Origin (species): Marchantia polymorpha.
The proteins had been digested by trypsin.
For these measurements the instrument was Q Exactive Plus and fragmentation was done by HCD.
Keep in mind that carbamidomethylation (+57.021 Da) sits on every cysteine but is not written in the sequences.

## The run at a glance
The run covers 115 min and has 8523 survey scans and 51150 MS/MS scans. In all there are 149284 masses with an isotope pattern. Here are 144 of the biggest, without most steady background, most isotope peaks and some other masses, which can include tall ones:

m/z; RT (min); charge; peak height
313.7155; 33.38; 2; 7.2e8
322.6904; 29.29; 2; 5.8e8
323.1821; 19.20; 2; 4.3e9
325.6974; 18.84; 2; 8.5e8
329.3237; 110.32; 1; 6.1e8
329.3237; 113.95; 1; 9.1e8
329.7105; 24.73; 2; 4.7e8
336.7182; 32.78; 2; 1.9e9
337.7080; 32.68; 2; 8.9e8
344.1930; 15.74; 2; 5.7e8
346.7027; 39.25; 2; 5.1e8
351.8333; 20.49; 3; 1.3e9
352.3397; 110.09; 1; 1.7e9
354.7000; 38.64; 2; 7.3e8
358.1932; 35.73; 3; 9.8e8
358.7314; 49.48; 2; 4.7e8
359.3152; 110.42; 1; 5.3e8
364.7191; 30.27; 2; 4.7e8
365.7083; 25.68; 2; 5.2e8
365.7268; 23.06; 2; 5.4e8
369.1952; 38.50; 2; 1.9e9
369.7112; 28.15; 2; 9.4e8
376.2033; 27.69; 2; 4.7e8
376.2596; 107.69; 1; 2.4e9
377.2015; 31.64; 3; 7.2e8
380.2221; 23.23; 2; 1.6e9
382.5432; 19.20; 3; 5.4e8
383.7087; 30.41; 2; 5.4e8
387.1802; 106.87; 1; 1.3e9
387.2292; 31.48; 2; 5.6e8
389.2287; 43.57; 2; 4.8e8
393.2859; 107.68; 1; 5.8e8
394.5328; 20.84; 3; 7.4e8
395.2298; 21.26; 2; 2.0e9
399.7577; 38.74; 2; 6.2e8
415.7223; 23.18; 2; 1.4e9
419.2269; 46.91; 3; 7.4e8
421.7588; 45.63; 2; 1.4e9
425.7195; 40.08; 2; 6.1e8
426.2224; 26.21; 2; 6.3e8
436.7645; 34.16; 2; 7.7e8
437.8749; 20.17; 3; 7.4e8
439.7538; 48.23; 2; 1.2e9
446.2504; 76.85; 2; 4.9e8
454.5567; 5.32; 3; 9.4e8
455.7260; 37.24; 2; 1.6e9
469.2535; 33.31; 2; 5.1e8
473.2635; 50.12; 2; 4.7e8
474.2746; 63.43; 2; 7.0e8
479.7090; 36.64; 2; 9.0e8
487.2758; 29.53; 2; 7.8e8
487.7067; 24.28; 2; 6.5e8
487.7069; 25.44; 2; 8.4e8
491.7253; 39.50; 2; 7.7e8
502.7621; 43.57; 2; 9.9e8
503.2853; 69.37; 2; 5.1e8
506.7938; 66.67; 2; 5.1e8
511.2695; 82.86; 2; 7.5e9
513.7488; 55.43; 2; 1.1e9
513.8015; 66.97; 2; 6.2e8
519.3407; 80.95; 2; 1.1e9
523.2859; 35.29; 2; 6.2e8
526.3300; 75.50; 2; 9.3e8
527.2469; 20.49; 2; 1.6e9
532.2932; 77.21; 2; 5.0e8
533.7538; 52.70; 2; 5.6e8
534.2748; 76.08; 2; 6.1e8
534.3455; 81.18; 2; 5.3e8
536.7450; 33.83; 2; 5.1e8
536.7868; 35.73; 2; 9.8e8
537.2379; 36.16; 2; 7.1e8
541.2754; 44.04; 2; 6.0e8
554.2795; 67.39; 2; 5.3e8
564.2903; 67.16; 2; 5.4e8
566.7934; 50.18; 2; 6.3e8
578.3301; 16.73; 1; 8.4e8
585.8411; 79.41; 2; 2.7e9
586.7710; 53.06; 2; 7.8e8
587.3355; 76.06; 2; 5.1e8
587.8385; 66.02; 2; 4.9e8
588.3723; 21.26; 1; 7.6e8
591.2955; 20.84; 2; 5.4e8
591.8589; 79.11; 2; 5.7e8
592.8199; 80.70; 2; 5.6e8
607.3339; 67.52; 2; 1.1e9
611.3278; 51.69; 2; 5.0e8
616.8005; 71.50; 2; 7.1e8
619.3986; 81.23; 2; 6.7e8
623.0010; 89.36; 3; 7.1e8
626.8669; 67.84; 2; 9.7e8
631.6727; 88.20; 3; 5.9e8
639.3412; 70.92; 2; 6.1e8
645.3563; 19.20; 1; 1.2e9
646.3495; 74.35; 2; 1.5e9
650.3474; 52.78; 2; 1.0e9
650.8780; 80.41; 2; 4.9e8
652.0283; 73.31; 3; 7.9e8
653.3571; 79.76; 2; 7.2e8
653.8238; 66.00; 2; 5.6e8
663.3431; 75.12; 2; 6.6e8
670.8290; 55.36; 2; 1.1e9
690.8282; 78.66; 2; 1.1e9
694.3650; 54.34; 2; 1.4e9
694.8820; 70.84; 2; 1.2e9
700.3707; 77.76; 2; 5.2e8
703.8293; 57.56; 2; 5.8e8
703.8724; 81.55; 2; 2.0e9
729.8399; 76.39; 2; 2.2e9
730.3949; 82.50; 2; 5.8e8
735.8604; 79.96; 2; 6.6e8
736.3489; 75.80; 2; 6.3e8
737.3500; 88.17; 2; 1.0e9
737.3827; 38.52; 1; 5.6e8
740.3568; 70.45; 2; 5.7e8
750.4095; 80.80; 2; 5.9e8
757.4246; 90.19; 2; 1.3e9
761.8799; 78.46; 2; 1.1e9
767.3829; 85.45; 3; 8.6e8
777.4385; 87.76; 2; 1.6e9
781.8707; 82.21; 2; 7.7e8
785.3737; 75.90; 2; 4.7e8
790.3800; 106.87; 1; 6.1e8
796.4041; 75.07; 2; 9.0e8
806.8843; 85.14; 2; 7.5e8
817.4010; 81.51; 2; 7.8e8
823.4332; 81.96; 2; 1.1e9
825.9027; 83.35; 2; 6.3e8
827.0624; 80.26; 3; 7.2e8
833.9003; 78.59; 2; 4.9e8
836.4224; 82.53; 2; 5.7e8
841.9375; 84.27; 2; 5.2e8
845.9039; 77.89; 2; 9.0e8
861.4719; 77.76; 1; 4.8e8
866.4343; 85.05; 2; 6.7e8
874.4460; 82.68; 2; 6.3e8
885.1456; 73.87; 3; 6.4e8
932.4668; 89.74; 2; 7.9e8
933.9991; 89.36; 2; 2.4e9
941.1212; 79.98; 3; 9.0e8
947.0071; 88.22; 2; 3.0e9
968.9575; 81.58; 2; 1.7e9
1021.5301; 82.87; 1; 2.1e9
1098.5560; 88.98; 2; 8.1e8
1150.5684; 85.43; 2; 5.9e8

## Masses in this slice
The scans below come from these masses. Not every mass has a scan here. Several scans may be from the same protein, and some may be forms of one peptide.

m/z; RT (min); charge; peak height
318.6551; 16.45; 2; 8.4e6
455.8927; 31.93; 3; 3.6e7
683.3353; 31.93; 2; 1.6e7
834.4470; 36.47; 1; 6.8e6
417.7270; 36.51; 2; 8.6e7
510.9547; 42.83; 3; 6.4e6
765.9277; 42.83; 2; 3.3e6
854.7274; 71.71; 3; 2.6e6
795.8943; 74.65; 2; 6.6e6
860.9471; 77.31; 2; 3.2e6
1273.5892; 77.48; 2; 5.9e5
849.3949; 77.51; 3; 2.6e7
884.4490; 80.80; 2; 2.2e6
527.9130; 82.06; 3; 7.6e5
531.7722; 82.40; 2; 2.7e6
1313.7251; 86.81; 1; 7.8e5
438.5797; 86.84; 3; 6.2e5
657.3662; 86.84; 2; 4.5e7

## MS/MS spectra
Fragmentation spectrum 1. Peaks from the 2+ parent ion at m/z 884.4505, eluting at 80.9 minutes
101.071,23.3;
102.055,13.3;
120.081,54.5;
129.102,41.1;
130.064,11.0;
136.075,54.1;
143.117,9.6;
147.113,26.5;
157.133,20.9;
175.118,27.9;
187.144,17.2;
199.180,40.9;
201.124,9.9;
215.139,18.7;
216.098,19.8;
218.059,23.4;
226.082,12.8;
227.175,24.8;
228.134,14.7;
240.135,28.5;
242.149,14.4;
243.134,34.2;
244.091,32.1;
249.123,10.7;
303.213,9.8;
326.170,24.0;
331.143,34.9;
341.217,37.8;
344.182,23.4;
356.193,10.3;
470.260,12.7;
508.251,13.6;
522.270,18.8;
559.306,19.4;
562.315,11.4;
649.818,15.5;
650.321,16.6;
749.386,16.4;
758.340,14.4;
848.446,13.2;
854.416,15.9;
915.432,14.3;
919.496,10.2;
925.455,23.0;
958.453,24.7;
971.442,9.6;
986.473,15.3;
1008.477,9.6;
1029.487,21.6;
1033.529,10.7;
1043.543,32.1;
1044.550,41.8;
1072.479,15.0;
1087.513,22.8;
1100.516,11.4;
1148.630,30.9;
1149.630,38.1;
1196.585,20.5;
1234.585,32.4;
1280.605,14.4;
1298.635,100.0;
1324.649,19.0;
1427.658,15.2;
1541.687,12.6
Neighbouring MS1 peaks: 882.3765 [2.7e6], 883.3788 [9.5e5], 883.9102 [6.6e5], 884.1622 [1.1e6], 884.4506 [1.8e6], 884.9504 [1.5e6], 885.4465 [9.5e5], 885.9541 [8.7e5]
Interpretation: GCLIQYNAVVQNFNK, 0.99
Peaks accounted for: 147.113 y1+, 522.270 y4+, 650.321 y5+, 749.386 y6+, 848.446 y7+, 919.496 y8+, 1033.529 y9+, 1196.585 y10+, 1324.649 y11+, 218.059 b2+, 331.143 b3+, 129.102 y1-H2O+, 101.071 imm. Q, 120.081 imm. F, 136.075 imm. Y

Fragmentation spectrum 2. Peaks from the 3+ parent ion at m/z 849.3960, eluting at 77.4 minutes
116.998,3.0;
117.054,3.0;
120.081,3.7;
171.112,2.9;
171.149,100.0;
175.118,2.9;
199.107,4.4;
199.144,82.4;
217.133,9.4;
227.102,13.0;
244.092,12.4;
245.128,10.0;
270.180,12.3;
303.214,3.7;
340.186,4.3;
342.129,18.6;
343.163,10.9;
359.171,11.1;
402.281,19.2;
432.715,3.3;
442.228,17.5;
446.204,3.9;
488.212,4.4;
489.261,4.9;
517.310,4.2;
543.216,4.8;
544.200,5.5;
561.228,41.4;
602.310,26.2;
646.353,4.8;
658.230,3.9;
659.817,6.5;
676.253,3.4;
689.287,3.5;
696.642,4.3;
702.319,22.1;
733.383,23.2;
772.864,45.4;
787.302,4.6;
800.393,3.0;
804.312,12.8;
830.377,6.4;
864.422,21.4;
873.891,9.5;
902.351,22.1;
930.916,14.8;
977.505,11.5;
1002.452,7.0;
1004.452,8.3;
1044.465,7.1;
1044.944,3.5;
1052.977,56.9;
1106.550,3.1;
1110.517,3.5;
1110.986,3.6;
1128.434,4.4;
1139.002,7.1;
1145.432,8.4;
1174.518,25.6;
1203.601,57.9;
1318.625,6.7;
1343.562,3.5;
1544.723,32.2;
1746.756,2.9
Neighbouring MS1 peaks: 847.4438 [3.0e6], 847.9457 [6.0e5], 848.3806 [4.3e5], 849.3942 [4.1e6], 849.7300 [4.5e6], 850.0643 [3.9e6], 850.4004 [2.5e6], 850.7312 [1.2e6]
Interpretation: VVAGDPFNSDPEDPELMSEDVRK, 0.99
Peaks accounted for: 303.214 y2+, 402.281 y3+, 517.310 y4+, 646.353 y5+, 733.383 y6+, 864.422 y7+, 432.715 y7++, 977.505 y8+, 489.261 y8++, 1106.550 y9+, 1203.601 y10+, 602.310 y10++, 1318.625 y11+, 659.817 y11++, 1544.723 y13+, 772.864 y13++, 830.377 y14++, 873.891 y15++, 930.916 y16++, 1004.452 y17++, 1052.977 y18++, 1139.002 y20++, 1174.518 y21++, 199.144 b2+, 270.180 b3+, 442.228 b5+, 800.393 b8+, 1002.452 b10+, 1343.562 b13+, 1044.465 y18-NH3++, 171.149 a2+, 171.112 VA internal, 199.107 PE-CO internal, 217.133 PF-CO internal, 227.102 PE internal, 244.092 AGD internal, 245.128 PF internal, 340.186 PEL internal, 342.129 DPE internal, 343.163 VAGD internal, 359.171 PFN internal, 446.204 PFNS internal, 561.228 PFNSD internal, 120.081 imm. F

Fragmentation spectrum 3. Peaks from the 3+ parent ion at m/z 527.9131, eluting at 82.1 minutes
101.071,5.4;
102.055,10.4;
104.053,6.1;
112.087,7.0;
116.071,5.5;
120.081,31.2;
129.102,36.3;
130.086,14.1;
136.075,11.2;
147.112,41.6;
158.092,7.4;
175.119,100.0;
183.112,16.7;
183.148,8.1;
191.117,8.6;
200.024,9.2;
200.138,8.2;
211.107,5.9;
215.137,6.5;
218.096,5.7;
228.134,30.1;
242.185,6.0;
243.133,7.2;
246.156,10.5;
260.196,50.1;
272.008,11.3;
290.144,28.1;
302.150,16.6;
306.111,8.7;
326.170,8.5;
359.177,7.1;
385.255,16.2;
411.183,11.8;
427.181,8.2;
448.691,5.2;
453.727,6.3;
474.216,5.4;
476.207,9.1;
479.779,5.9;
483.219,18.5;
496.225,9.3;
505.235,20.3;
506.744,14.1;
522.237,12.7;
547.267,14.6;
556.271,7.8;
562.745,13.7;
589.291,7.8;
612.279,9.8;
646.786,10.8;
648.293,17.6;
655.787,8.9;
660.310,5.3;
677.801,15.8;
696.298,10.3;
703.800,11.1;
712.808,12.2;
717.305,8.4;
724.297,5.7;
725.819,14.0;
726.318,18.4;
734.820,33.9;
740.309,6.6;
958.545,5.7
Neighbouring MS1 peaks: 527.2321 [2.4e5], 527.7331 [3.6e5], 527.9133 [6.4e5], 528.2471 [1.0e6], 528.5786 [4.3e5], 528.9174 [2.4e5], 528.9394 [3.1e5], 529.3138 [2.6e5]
Interpretation: INMVDLPLGATEDR plus a calcium ion in place of two protons (+37.947 Da), site not determined, 0.90
Peaks accounted for: 175.119 y1+, 290.144 y2+, 648.293 y6+, 562.745 y10++, 612.279 y11++, 677.801 y12++, 734.820 y13++, 228.134 b2+, 359.177 b3+, 724.297 b6+, 158.092 y1-NH3+, 725.819 y13-H2O++, 211.107 b2-NH3+, 200.138 a2+, 522.237 prec-NH3+++, 102.055 imm. E, 104.053 imm. M, 112.087 imm. R-NH3, 726.318 y13-H2O++ iso1

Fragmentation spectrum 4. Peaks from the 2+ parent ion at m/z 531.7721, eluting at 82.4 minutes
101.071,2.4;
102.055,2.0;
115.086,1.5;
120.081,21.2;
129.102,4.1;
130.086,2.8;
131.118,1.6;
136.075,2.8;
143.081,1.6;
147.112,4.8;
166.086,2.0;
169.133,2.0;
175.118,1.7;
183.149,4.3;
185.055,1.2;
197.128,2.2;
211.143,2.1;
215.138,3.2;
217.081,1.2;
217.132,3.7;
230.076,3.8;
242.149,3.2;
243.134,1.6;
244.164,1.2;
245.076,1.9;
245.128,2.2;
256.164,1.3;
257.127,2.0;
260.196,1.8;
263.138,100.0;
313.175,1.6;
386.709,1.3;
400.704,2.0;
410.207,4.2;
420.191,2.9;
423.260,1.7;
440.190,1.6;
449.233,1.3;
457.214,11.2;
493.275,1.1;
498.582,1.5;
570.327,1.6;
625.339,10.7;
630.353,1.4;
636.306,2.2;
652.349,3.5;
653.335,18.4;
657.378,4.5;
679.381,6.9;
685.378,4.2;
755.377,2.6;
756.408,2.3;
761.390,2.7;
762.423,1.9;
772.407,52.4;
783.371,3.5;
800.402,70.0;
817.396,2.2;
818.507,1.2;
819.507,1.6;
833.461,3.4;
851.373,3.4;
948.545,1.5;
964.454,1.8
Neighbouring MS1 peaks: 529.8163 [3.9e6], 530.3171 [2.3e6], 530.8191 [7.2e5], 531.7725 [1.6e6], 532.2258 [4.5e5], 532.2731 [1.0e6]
Interpretation: DNARPVFPF, 0.99
Peaks accounted for: 166.086 y1+, 263.138 y2+, 410.207 y3+, 762.423 y6+, 833.461 y7+, 230.076 b2+, 457.214 b4+, 653.335 b6+, 800.402 b7+, 400.704 b7++, 449.233 b8++, 245.128 y2-H2O+, 440.190 b4-NH3+, 636.306 b6-NH3+, 783.371 b7-NH3+, 625.339 a6+, 772.407 a7+, 169.133 PV-CO internal, 197.128 PV internal, 120.081 imm. F

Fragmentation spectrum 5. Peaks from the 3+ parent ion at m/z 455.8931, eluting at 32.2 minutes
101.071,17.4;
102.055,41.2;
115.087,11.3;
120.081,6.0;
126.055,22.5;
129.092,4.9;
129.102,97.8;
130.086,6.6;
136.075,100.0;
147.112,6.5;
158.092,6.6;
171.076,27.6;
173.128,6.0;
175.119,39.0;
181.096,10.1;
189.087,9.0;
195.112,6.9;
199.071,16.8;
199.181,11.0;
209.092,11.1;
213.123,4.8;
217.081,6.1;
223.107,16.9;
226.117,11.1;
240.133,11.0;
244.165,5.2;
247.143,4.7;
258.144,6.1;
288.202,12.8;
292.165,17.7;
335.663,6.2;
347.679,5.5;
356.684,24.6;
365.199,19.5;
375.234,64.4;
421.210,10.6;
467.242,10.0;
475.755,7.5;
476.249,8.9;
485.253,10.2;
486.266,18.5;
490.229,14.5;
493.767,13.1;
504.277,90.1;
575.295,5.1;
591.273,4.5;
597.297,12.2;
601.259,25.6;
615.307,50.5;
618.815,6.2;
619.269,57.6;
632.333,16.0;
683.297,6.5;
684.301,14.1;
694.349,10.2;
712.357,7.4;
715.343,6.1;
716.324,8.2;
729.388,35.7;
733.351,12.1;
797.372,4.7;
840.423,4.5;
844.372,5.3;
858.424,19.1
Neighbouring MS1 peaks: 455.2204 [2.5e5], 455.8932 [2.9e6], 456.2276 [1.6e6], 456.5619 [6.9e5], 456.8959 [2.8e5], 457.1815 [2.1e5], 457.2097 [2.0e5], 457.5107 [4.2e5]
Interpretation: ESYKEPQESLR, 0.99
Peaks accounted for: 175.119 y1+, 288.202 y2+, 375.234 y3+, 504.277 y4+, 632.333 y5+, 729.388 y6+, 365.199 y6++, 858.424 y7+, 493.767 y8++, 575.295 y9++, 618.815 y10++, 217.081 b2+, 158.092 y1-NH3+, 486.266 y4-H2O+, 615.307 y5-NH3+, 712.357 y6-NH3+, 356.684 y6-NH3++, 840.423 y7-H2O+, 421.210 y7-NH3++, 485.253 y8-NH3++, 199.071 b2-H2O+, 490.229 b4-H2O+, 619.269 b5-H2O+, 716.324 b6-H2O+, 844.372 b7-H2O+, 102.055 a1+, 189.087 a2+, 226.117 PQ internal, 240.133 KE-H2O internal, 258.144 KE internal, 292.165 YK internal, 101.071 imm. Q, 136.075 imm. Y

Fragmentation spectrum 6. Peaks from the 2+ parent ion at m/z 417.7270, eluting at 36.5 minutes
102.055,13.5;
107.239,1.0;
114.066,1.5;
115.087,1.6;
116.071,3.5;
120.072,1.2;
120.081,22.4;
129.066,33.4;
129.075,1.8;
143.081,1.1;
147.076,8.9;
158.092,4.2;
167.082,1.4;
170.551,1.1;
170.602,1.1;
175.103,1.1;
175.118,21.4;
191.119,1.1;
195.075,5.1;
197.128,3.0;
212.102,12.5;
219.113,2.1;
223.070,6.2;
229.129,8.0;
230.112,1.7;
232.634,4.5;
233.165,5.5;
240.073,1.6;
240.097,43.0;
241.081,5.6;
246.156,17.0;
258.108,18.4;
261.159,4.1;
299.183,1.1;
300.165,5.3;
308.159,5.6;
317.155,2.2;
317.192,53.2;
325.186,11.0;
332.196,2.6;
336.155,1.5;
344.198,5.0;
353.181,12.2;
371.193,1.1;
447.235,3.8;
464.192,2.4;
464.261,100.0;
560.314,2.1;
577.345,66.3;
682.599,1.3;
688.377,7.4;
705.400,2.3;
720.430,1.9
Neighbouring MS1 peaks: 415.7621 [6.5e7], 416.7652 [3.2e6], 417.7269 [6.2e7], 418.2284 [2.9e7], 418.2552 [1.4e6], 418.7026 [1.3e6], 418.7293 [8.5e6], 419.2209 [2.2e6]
Interpretation: EQIFAAR, 0.99
Peaks accounted for: 175.118 y1+, 246.156 y2+, 317.192 y3+, 464.261 y4+, 232.634 y4++, 577.345 y5+, 705.400 y6+, 258.108 b2+, 371.193 b3+, 158.092 y1-NH3+, 229.129 y2-NH3+, 299.183 y3-H2O+, 300.165 y3-NH3+, 447.235 y4-NH3+, 560.314 y5-NH3+, 688.377 y6-NH3+, 240.097 b2-H2O+, 241.081 b2-NH3+, 353.181 b3-H2O+, 102.055 a1+, 230.112 a2+, 115.087 AA-CO internal, 143.081 AA internal, 191.119 FA-CO internal, 219.113 FA internal, 233.165 IF-CO internal, 261.159 IF internal, 332.196 IFA internal, 120.081 imm. F

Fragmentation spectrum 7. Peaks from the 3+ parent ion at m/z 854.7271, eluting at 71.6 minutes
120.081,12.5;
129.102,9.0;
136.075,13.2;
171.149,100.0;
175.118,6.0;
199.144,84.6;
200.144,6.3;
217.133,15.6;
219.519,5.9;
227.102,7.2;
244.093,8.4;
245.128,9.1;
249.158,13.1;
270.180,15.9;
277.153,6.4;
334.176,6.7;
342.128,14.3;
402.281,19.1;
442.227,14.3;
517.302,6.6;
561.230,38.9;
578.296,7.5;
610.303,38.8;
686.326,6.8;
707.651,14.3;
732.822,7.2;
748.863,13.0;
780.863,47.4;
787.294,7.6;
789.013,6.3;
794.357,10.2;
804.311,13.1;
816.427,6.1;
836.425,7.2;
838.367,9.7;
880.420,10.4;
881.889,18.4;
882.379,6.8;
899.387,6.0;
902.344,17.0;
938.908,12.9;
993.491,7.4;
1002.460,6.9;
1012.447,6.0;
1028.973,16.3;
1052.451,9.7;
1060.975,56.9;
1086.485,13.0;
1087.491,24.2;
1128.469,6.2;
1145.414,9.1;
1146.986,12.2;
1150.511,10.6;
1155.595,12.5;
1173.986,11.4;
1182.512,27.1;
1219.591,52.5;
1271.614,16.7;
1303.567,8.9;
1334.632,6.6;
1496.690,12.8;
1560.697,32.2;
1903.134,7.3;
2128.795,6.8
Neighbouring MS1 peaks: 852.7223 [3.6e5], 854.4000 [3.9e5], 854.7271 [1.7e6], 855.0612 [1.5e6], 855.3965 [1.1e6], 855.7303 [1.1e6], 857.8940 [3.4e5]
Compared with scan 2, this peptide measures about 15.99 Da heavier. The peaks in common include that scan's b2+, b3+, b5+, b10+, y3+ and y4+. Shifted by that mass, divided by the ion's charge: scan 2's y7+ to 880.420, y8+ to 993.491, y10+ to 1219.591, y10++ to 610.303, y11+ to 1334.632.
Interpretation: VVAGDPFNSDPEDPELM(+15.99)SEDVRK, 0.99
Peaks accounted for: 402.281 y3+, 517.302 y4+, 880.420 y7+, 993.491 y8+, 1219.591 y10+, 610.303 y10++, 1334.632 y11+, 1560.697 y13+, 780.863 y13++, 838.367 y14++, 881.889 y15++, 938.908 y16++, 1012.447 y17++, 1060.975 y18++, 1146.986 y20++, 1182.512 y21++, 199.144 b2+, 270.180 b3+, 442.227 b5+, 1002.460 b10+, 129.102 y1-H2O+, 1155.595 y10-CH4SO+, 748.863 y13-CH4SO++, 1028.973 y18-CH4SO++, 1052.451 y18-NH3++, 1150.511 y21-CH4SO++, 1173.986 y21-NH3++, 171.149 a2+, 217.133 PF-CO internal, 227.102 PE internal, 244.093 AGD internal, 245.128 PF internal, 342.128 DPE internal, 561.230 PFNSD internal, 120.081 imm. F

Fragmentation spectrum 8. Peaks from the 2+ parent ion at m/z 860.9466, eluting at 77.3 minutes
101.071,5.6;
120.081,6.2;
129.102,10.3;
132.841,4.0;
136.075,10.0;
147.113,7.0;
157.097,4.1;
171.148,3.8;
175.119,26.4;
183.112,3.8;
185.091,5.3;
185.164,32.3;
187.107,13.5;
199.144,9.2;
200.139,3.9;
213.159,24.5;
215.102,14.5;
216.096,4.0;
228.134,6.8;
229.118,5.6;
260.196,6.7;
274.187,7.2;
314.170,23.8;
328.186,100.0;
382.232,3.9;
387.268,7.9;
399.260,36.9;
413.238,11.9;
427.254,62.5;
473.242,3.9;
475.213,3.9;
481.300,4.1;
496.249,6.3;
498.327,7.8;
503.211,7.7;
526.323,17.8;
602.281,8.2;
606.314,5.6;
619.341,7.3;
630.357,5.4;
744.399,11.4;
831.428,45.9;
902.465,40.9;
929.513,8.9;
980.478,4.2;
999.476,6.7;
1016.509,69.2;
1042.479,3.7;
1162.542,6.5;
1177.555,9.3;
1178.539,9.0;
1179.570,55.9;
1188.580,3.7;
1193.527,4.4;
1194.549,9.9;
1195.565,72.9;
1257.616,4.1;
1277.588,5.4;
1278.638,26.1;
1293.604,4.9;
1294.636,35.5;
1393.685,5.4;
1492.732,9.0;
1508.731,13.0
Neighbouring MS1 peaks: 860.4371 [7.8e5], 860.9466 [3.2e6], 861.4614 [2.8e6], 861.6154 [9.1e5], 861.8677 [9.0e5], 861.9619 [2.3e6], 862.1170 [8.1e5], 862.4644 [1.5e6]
Interpretation: none found

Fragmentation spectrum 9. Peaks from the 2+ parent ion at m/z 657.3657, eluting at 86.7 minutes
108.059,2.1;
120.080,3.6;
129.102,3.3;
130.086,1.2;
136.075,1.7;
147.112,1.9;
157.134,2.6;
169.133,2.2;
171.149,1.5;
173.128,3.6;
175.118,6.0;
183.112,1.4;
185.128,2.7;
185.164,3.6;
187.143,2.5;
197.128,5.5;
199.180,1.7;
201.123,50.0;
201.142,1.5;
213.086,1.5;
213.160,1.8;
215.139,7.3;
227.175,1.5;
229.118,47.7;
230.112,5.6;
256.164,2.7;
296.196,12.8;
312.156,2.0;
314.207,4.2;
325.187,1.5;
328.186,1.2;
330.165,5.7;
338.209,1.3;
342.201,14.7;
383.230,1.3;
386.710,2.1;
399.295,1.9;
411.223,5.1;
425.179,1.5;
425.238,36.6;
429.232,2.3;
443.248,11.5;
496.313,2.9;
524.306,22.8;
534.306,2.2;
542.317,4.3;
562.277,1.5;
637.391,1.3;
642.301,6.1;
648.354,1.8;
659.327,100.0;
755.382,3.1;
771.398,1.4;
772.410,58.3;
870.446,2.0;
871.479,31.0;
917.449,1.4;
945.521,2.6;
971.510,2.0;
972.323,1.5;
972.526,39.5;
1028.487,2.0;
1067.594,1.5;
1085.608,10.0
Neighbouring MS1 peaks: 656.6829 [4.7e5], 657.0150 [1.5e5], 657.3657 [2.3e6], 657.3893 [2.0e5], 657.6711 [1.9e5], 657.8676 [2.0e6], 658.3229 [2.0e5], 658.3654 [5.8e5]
Interpretation: DILTVIPNCLR, 0.99
Peaks accounted for: 175.118 y1+, 562.277 y4+, 659.327 y5+, 330.165 y5++, 772.410 y6+, 386.710 y6++, 871.479 y7+, 972.526 y8+, 1085.608 y9+, 229.118 b2+, 342.201 b3+, 443.248 b4+, 542.317 b5+, 642.301 y5-NH3+, 755.382 y6-NH3+, 1067.594 y9-H2O+, 534.306 y9-H2O++, 425.238 b4-H2O+, 524.306 b5-H2O+, 637.391 b6-H2O+, 201.123 a2+, 314.207 a3+, 648.354 prec-H2O++, 185.164 VI-CO internal, 187.143 LT-CO internal, 197.128 LT-H2O internal, 199.180 IL-CO internal, 213.160 VI internal, 215.139 LT internal, 227.175 IL internal, 325.187 IPN internal

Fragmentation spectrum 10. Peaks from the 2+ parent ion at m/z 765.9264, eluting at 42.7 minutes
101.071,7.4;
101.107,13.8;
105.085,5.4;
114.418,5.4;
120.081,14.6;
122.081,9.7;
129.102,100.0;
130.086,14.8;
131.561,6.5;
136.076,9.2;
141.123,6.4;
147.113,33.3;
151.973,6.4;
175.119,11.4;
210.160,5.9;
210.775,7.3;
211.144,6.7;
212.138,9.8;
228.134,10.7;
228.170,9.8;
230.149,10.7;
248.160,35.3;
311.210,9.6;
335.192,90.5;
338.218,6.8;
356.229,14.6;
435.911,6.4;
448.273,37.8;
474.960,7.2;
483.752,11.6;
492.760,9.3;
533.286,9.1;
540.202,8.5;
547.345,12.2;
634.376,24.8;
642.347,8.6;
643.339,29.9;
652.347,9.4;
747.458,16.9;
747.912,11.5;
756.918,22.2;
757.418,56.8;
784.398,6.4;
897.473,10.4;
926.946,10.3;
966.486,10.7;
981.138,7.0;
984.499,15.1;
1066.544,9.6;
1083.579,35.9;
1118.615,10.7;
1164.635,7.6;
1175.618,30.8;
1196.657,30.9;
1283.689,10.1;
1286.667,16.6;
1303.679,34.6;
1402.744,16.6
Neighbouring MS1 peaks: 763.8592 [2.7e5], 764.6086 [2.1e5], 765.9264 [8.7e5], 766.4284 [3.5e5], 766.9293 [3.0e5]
Interpretation: KVQGNQELSVISTK, 0.99
Peaks accounted for: 147.113 y1+, 248.160 y2+, 335.192 y3+, 448.273 y4+, 547.345 y5+, 634.376 y6+, 747.458 y7+, 1118.615 y10+, 1175.618 y11+, 1303.679 y12+, 652.347 y12++, 1402.744 y13+, 228.170 b2+, 356.229 b3+, 784.398 b7+, 897.473 b8+, 984.499 b9+, 492.760 b9++, 1083.579 b10+, 1196.657 b11+, 1283.689 b12+, 642.347 b12++, 129.102 y1-H2O+, 130.086 y1-NH3+, 230.149 y2-H2O+, 1286.667 y12-NH3+, 643.339 y12-H2O++, 210.160 b2-H2O+, 211.144 b2-NH3+, 338.218 b3-H2O+, 966.486 b9-H2O+, 483.752 b9-H2O++, 1066.544 b10-NH3+, 533.286 b10-H2O++, 101.107 a1+, 756.918 prec-H2O++, 757.418 prec-NH3++, 228.134 VQ internal, 101.071 imm. Q

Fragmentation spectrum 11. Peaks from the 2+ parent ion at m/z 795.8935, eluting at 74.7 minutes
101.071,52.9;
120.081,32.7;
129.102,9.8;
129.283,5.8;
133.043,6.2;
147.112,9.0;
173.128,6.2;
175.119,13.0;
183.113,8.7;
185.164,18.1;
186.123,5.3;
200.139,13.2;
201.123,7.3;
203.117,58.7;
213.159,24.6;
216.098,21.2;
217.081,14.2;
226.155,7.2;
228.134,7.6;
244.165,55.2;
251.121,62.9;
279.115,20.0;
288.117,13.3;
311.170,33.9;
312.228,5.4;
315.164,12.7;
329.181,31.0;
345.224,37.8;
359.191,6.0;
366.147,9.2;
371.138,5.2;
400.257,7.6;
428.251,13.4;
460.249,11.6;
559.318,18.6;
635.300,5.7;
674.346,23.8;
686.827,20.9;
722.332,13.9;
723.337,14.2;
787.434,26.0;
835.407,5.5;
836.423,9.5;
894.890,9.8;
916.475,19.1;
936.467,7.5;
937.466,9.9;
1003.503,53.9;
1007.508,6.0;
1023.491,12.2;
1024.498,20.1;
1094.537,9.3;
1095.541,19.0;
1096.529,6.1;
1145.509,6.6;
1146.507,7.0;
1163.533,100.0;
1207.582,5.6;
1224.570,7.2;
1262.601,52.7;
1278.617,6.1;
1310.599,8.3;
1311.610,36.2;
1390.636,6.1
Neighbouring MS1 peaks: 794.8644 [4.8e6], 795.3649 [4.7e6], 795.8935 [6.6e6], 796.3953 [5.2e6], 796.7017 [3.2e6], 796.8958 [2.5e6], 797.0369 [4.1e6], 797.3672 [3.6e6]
Interpretation: ISQVCSELDVDGLR, 0.99
Peaks accounted for: 175.119 y1+, 345.224 y3+, 460.249 y4+, 559.318 y5+, 674.346 y6+, 787.434 y7+, 916.475 y8+, 1003.503 y9+, 1163.533 y10+, 1262.601 y11+, 201.123 b2+, 329.181 b3+, 428.251 b4+, 1146.507 y10-NH3+, 686.827 y12-H2O++, 183.113 b2-H2O+, 311.170 b3-H2O+, 173.128 a2+, 400.257 a4+, 200.139 QV-CO internal, 216.098 SQ internal, 217.081 SE internal, 228.134 QV internal, 315.164 SQV internal, 101.071 imm. Q, 133.043 imm. C(cam)
Looks chimeric with: FMSEASTISFEDPK (2+, m/z 794.86): 147.112 y1+, 244.165 y2+, 279.115 b2+, 359.191 y3+, 366.147 b3+, 635.300 y5+, 722.332 y6+, 936.467 y8+, 1023.491 y9+, 1094.537 y10+

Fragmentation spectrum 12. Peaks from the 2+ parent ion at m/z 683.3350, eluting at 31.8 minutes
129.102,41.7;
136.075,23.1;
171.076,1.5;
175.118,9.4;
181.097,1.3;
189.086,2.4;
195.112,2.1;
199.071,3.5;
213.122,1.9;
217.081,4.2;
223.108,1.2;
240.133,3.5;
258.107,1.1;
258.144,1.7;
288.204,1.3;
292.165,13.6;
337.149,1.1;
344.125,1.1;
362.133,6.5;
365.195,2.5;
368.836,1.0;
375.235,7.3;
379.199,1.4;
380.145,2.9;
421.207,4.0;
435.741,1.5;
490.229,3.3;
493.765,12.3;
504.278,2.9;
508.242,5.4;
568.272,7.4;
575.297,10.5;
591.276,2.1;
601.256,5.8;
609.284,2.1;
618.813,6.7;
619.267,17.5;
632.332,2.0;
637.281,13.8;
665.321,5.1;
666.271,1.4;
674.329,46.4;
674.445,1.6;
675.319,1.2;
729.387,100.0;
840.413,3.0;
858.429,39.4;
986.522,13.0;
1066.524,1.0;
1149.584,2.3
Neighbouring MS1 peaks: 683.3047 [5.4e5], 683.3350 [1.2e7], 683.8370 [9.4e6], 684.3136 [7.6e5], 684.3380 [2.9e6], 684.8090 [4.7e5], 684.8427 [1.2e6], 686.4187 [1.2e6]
Same neutral mass as scan 5, at another charge and at about the same time. The peaks in common include that scan's y4+, y5+, y6+, y6++, y7+, y8++, y9++ and y10++.
Interpretation: ESYKEPQESLR, 0.99
Peaks accounted for: 175.118 y1+, 288.204 y2+, 375.235 y3+, 504.278 y4+, 632.332 y5+, 729.387 y6+, 365.195 y6++, 858.429 y7+, 986.522 y8+, 493.765 y8++, 1149.584 y9+, 575.297 y9++, 618.813 y10++, 217.081 b2+, 380.145 b3+, 508.242 b4+, 637.281 b5+, 840.413 y7-H2O+, 421.207 y7-NH3++, 199.071 b2-H2O+, 362.133 b3-H2O+, 490.229 b4-H2O+, 619.267 b5-H2O+, 189.086 a2+, 609.284 a5+, 674.329 prec-H2O++, 240.133 KE-H2O internal, 258.107 QE internal, 258.144 KE internal, 292.165 YK internal, 379.199 SYK internal, 136.075 imm. Y

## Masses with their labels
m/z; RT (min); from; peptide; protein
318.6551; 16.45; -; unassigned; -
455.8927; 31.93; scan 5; ESYKEPQESLR; Mg-protoporphyrin IX chelatase (A0A176VEP4)
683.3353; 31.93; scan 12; ESYKEPQESLR; Mg-protoporphyrin IX chelatase (A0A176VEP4)
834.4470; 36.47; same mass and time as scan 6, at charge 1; EQIFAAR; Mg-protoporphyrin IX chelatase (A0A176VEP4)
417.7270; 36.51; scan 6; EQIFAAR; Mg-protoporphyrin IX chelatase (A0A176VEP4)
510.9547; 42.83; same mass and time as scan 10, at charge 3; KVQGNQELSVISTK; Mg-protoporphyrin IX chelatase (A0A176VEP4)
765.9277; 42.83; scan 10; KVQGNQELSVISTK; Mg-protoporphyrin IX chelatase (A0A176VEP4)
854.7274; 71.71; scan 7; VVAGDPFNSDPEDPELM(+15.99)SEDVRK; Mg-protoporphyrin IX chelatase (A0A176VEP4)
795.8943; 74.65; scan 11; ISQVCSELDVDGLR; Mg-protoporphyrin IX chelatase (A0A176VEP4)
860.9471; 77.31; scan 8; unassigned; -
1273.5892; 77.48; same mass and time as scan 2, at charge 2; VVAGDPFNSDPEDPELMSEDVRK; Mg-protoporphyrin IX chelatase (A0A176VEP4)
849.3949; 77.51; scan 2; VVAGDPFNSDPEDPELMSEDVRK; Mg-protoporphyrin IX chelatase (A0A176VEP4)
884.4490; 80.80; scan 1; GCLIQYNAVVQNFNK; Uncharacterized protein (A0A176VM65)
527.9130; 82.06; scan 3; INMVDLPLGATEDR with a calcium ion in place of two protons (+37.947 Da) (unlocalised); Mg-protoporphyrin IX chelatase (A0A176VEP4)
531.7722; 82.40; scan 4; DNARPVFPF; Mg-protoporphyrin IX chelatase (A0A176VEP4)
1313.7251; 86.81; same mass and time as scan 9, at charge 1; DILTVIPNCLR; Mg-protoporphyrin IX chelatase (A0A176VEP4)
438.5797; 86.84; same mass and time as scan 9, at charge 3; DILTVIPNCLR; Mg-protoporphyrin IX chelatase (A0A176VEP4)
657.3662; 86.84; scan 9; DILTVIPNCLR; Mg-protoporphyrin IX chelatase (A0A176VEP4)

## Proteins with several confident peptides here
- Scans 2, 3, 4, 5, 6, 7, 9, 10, 11 and 12: 8 peptides of Mg-protoporphyrin IX chelatase (AXG93_698s1030, A0A176VEP4). These scans cover residues 89-97, 148-198, 324-341, 357-370 and 395-405 of its 438 residues.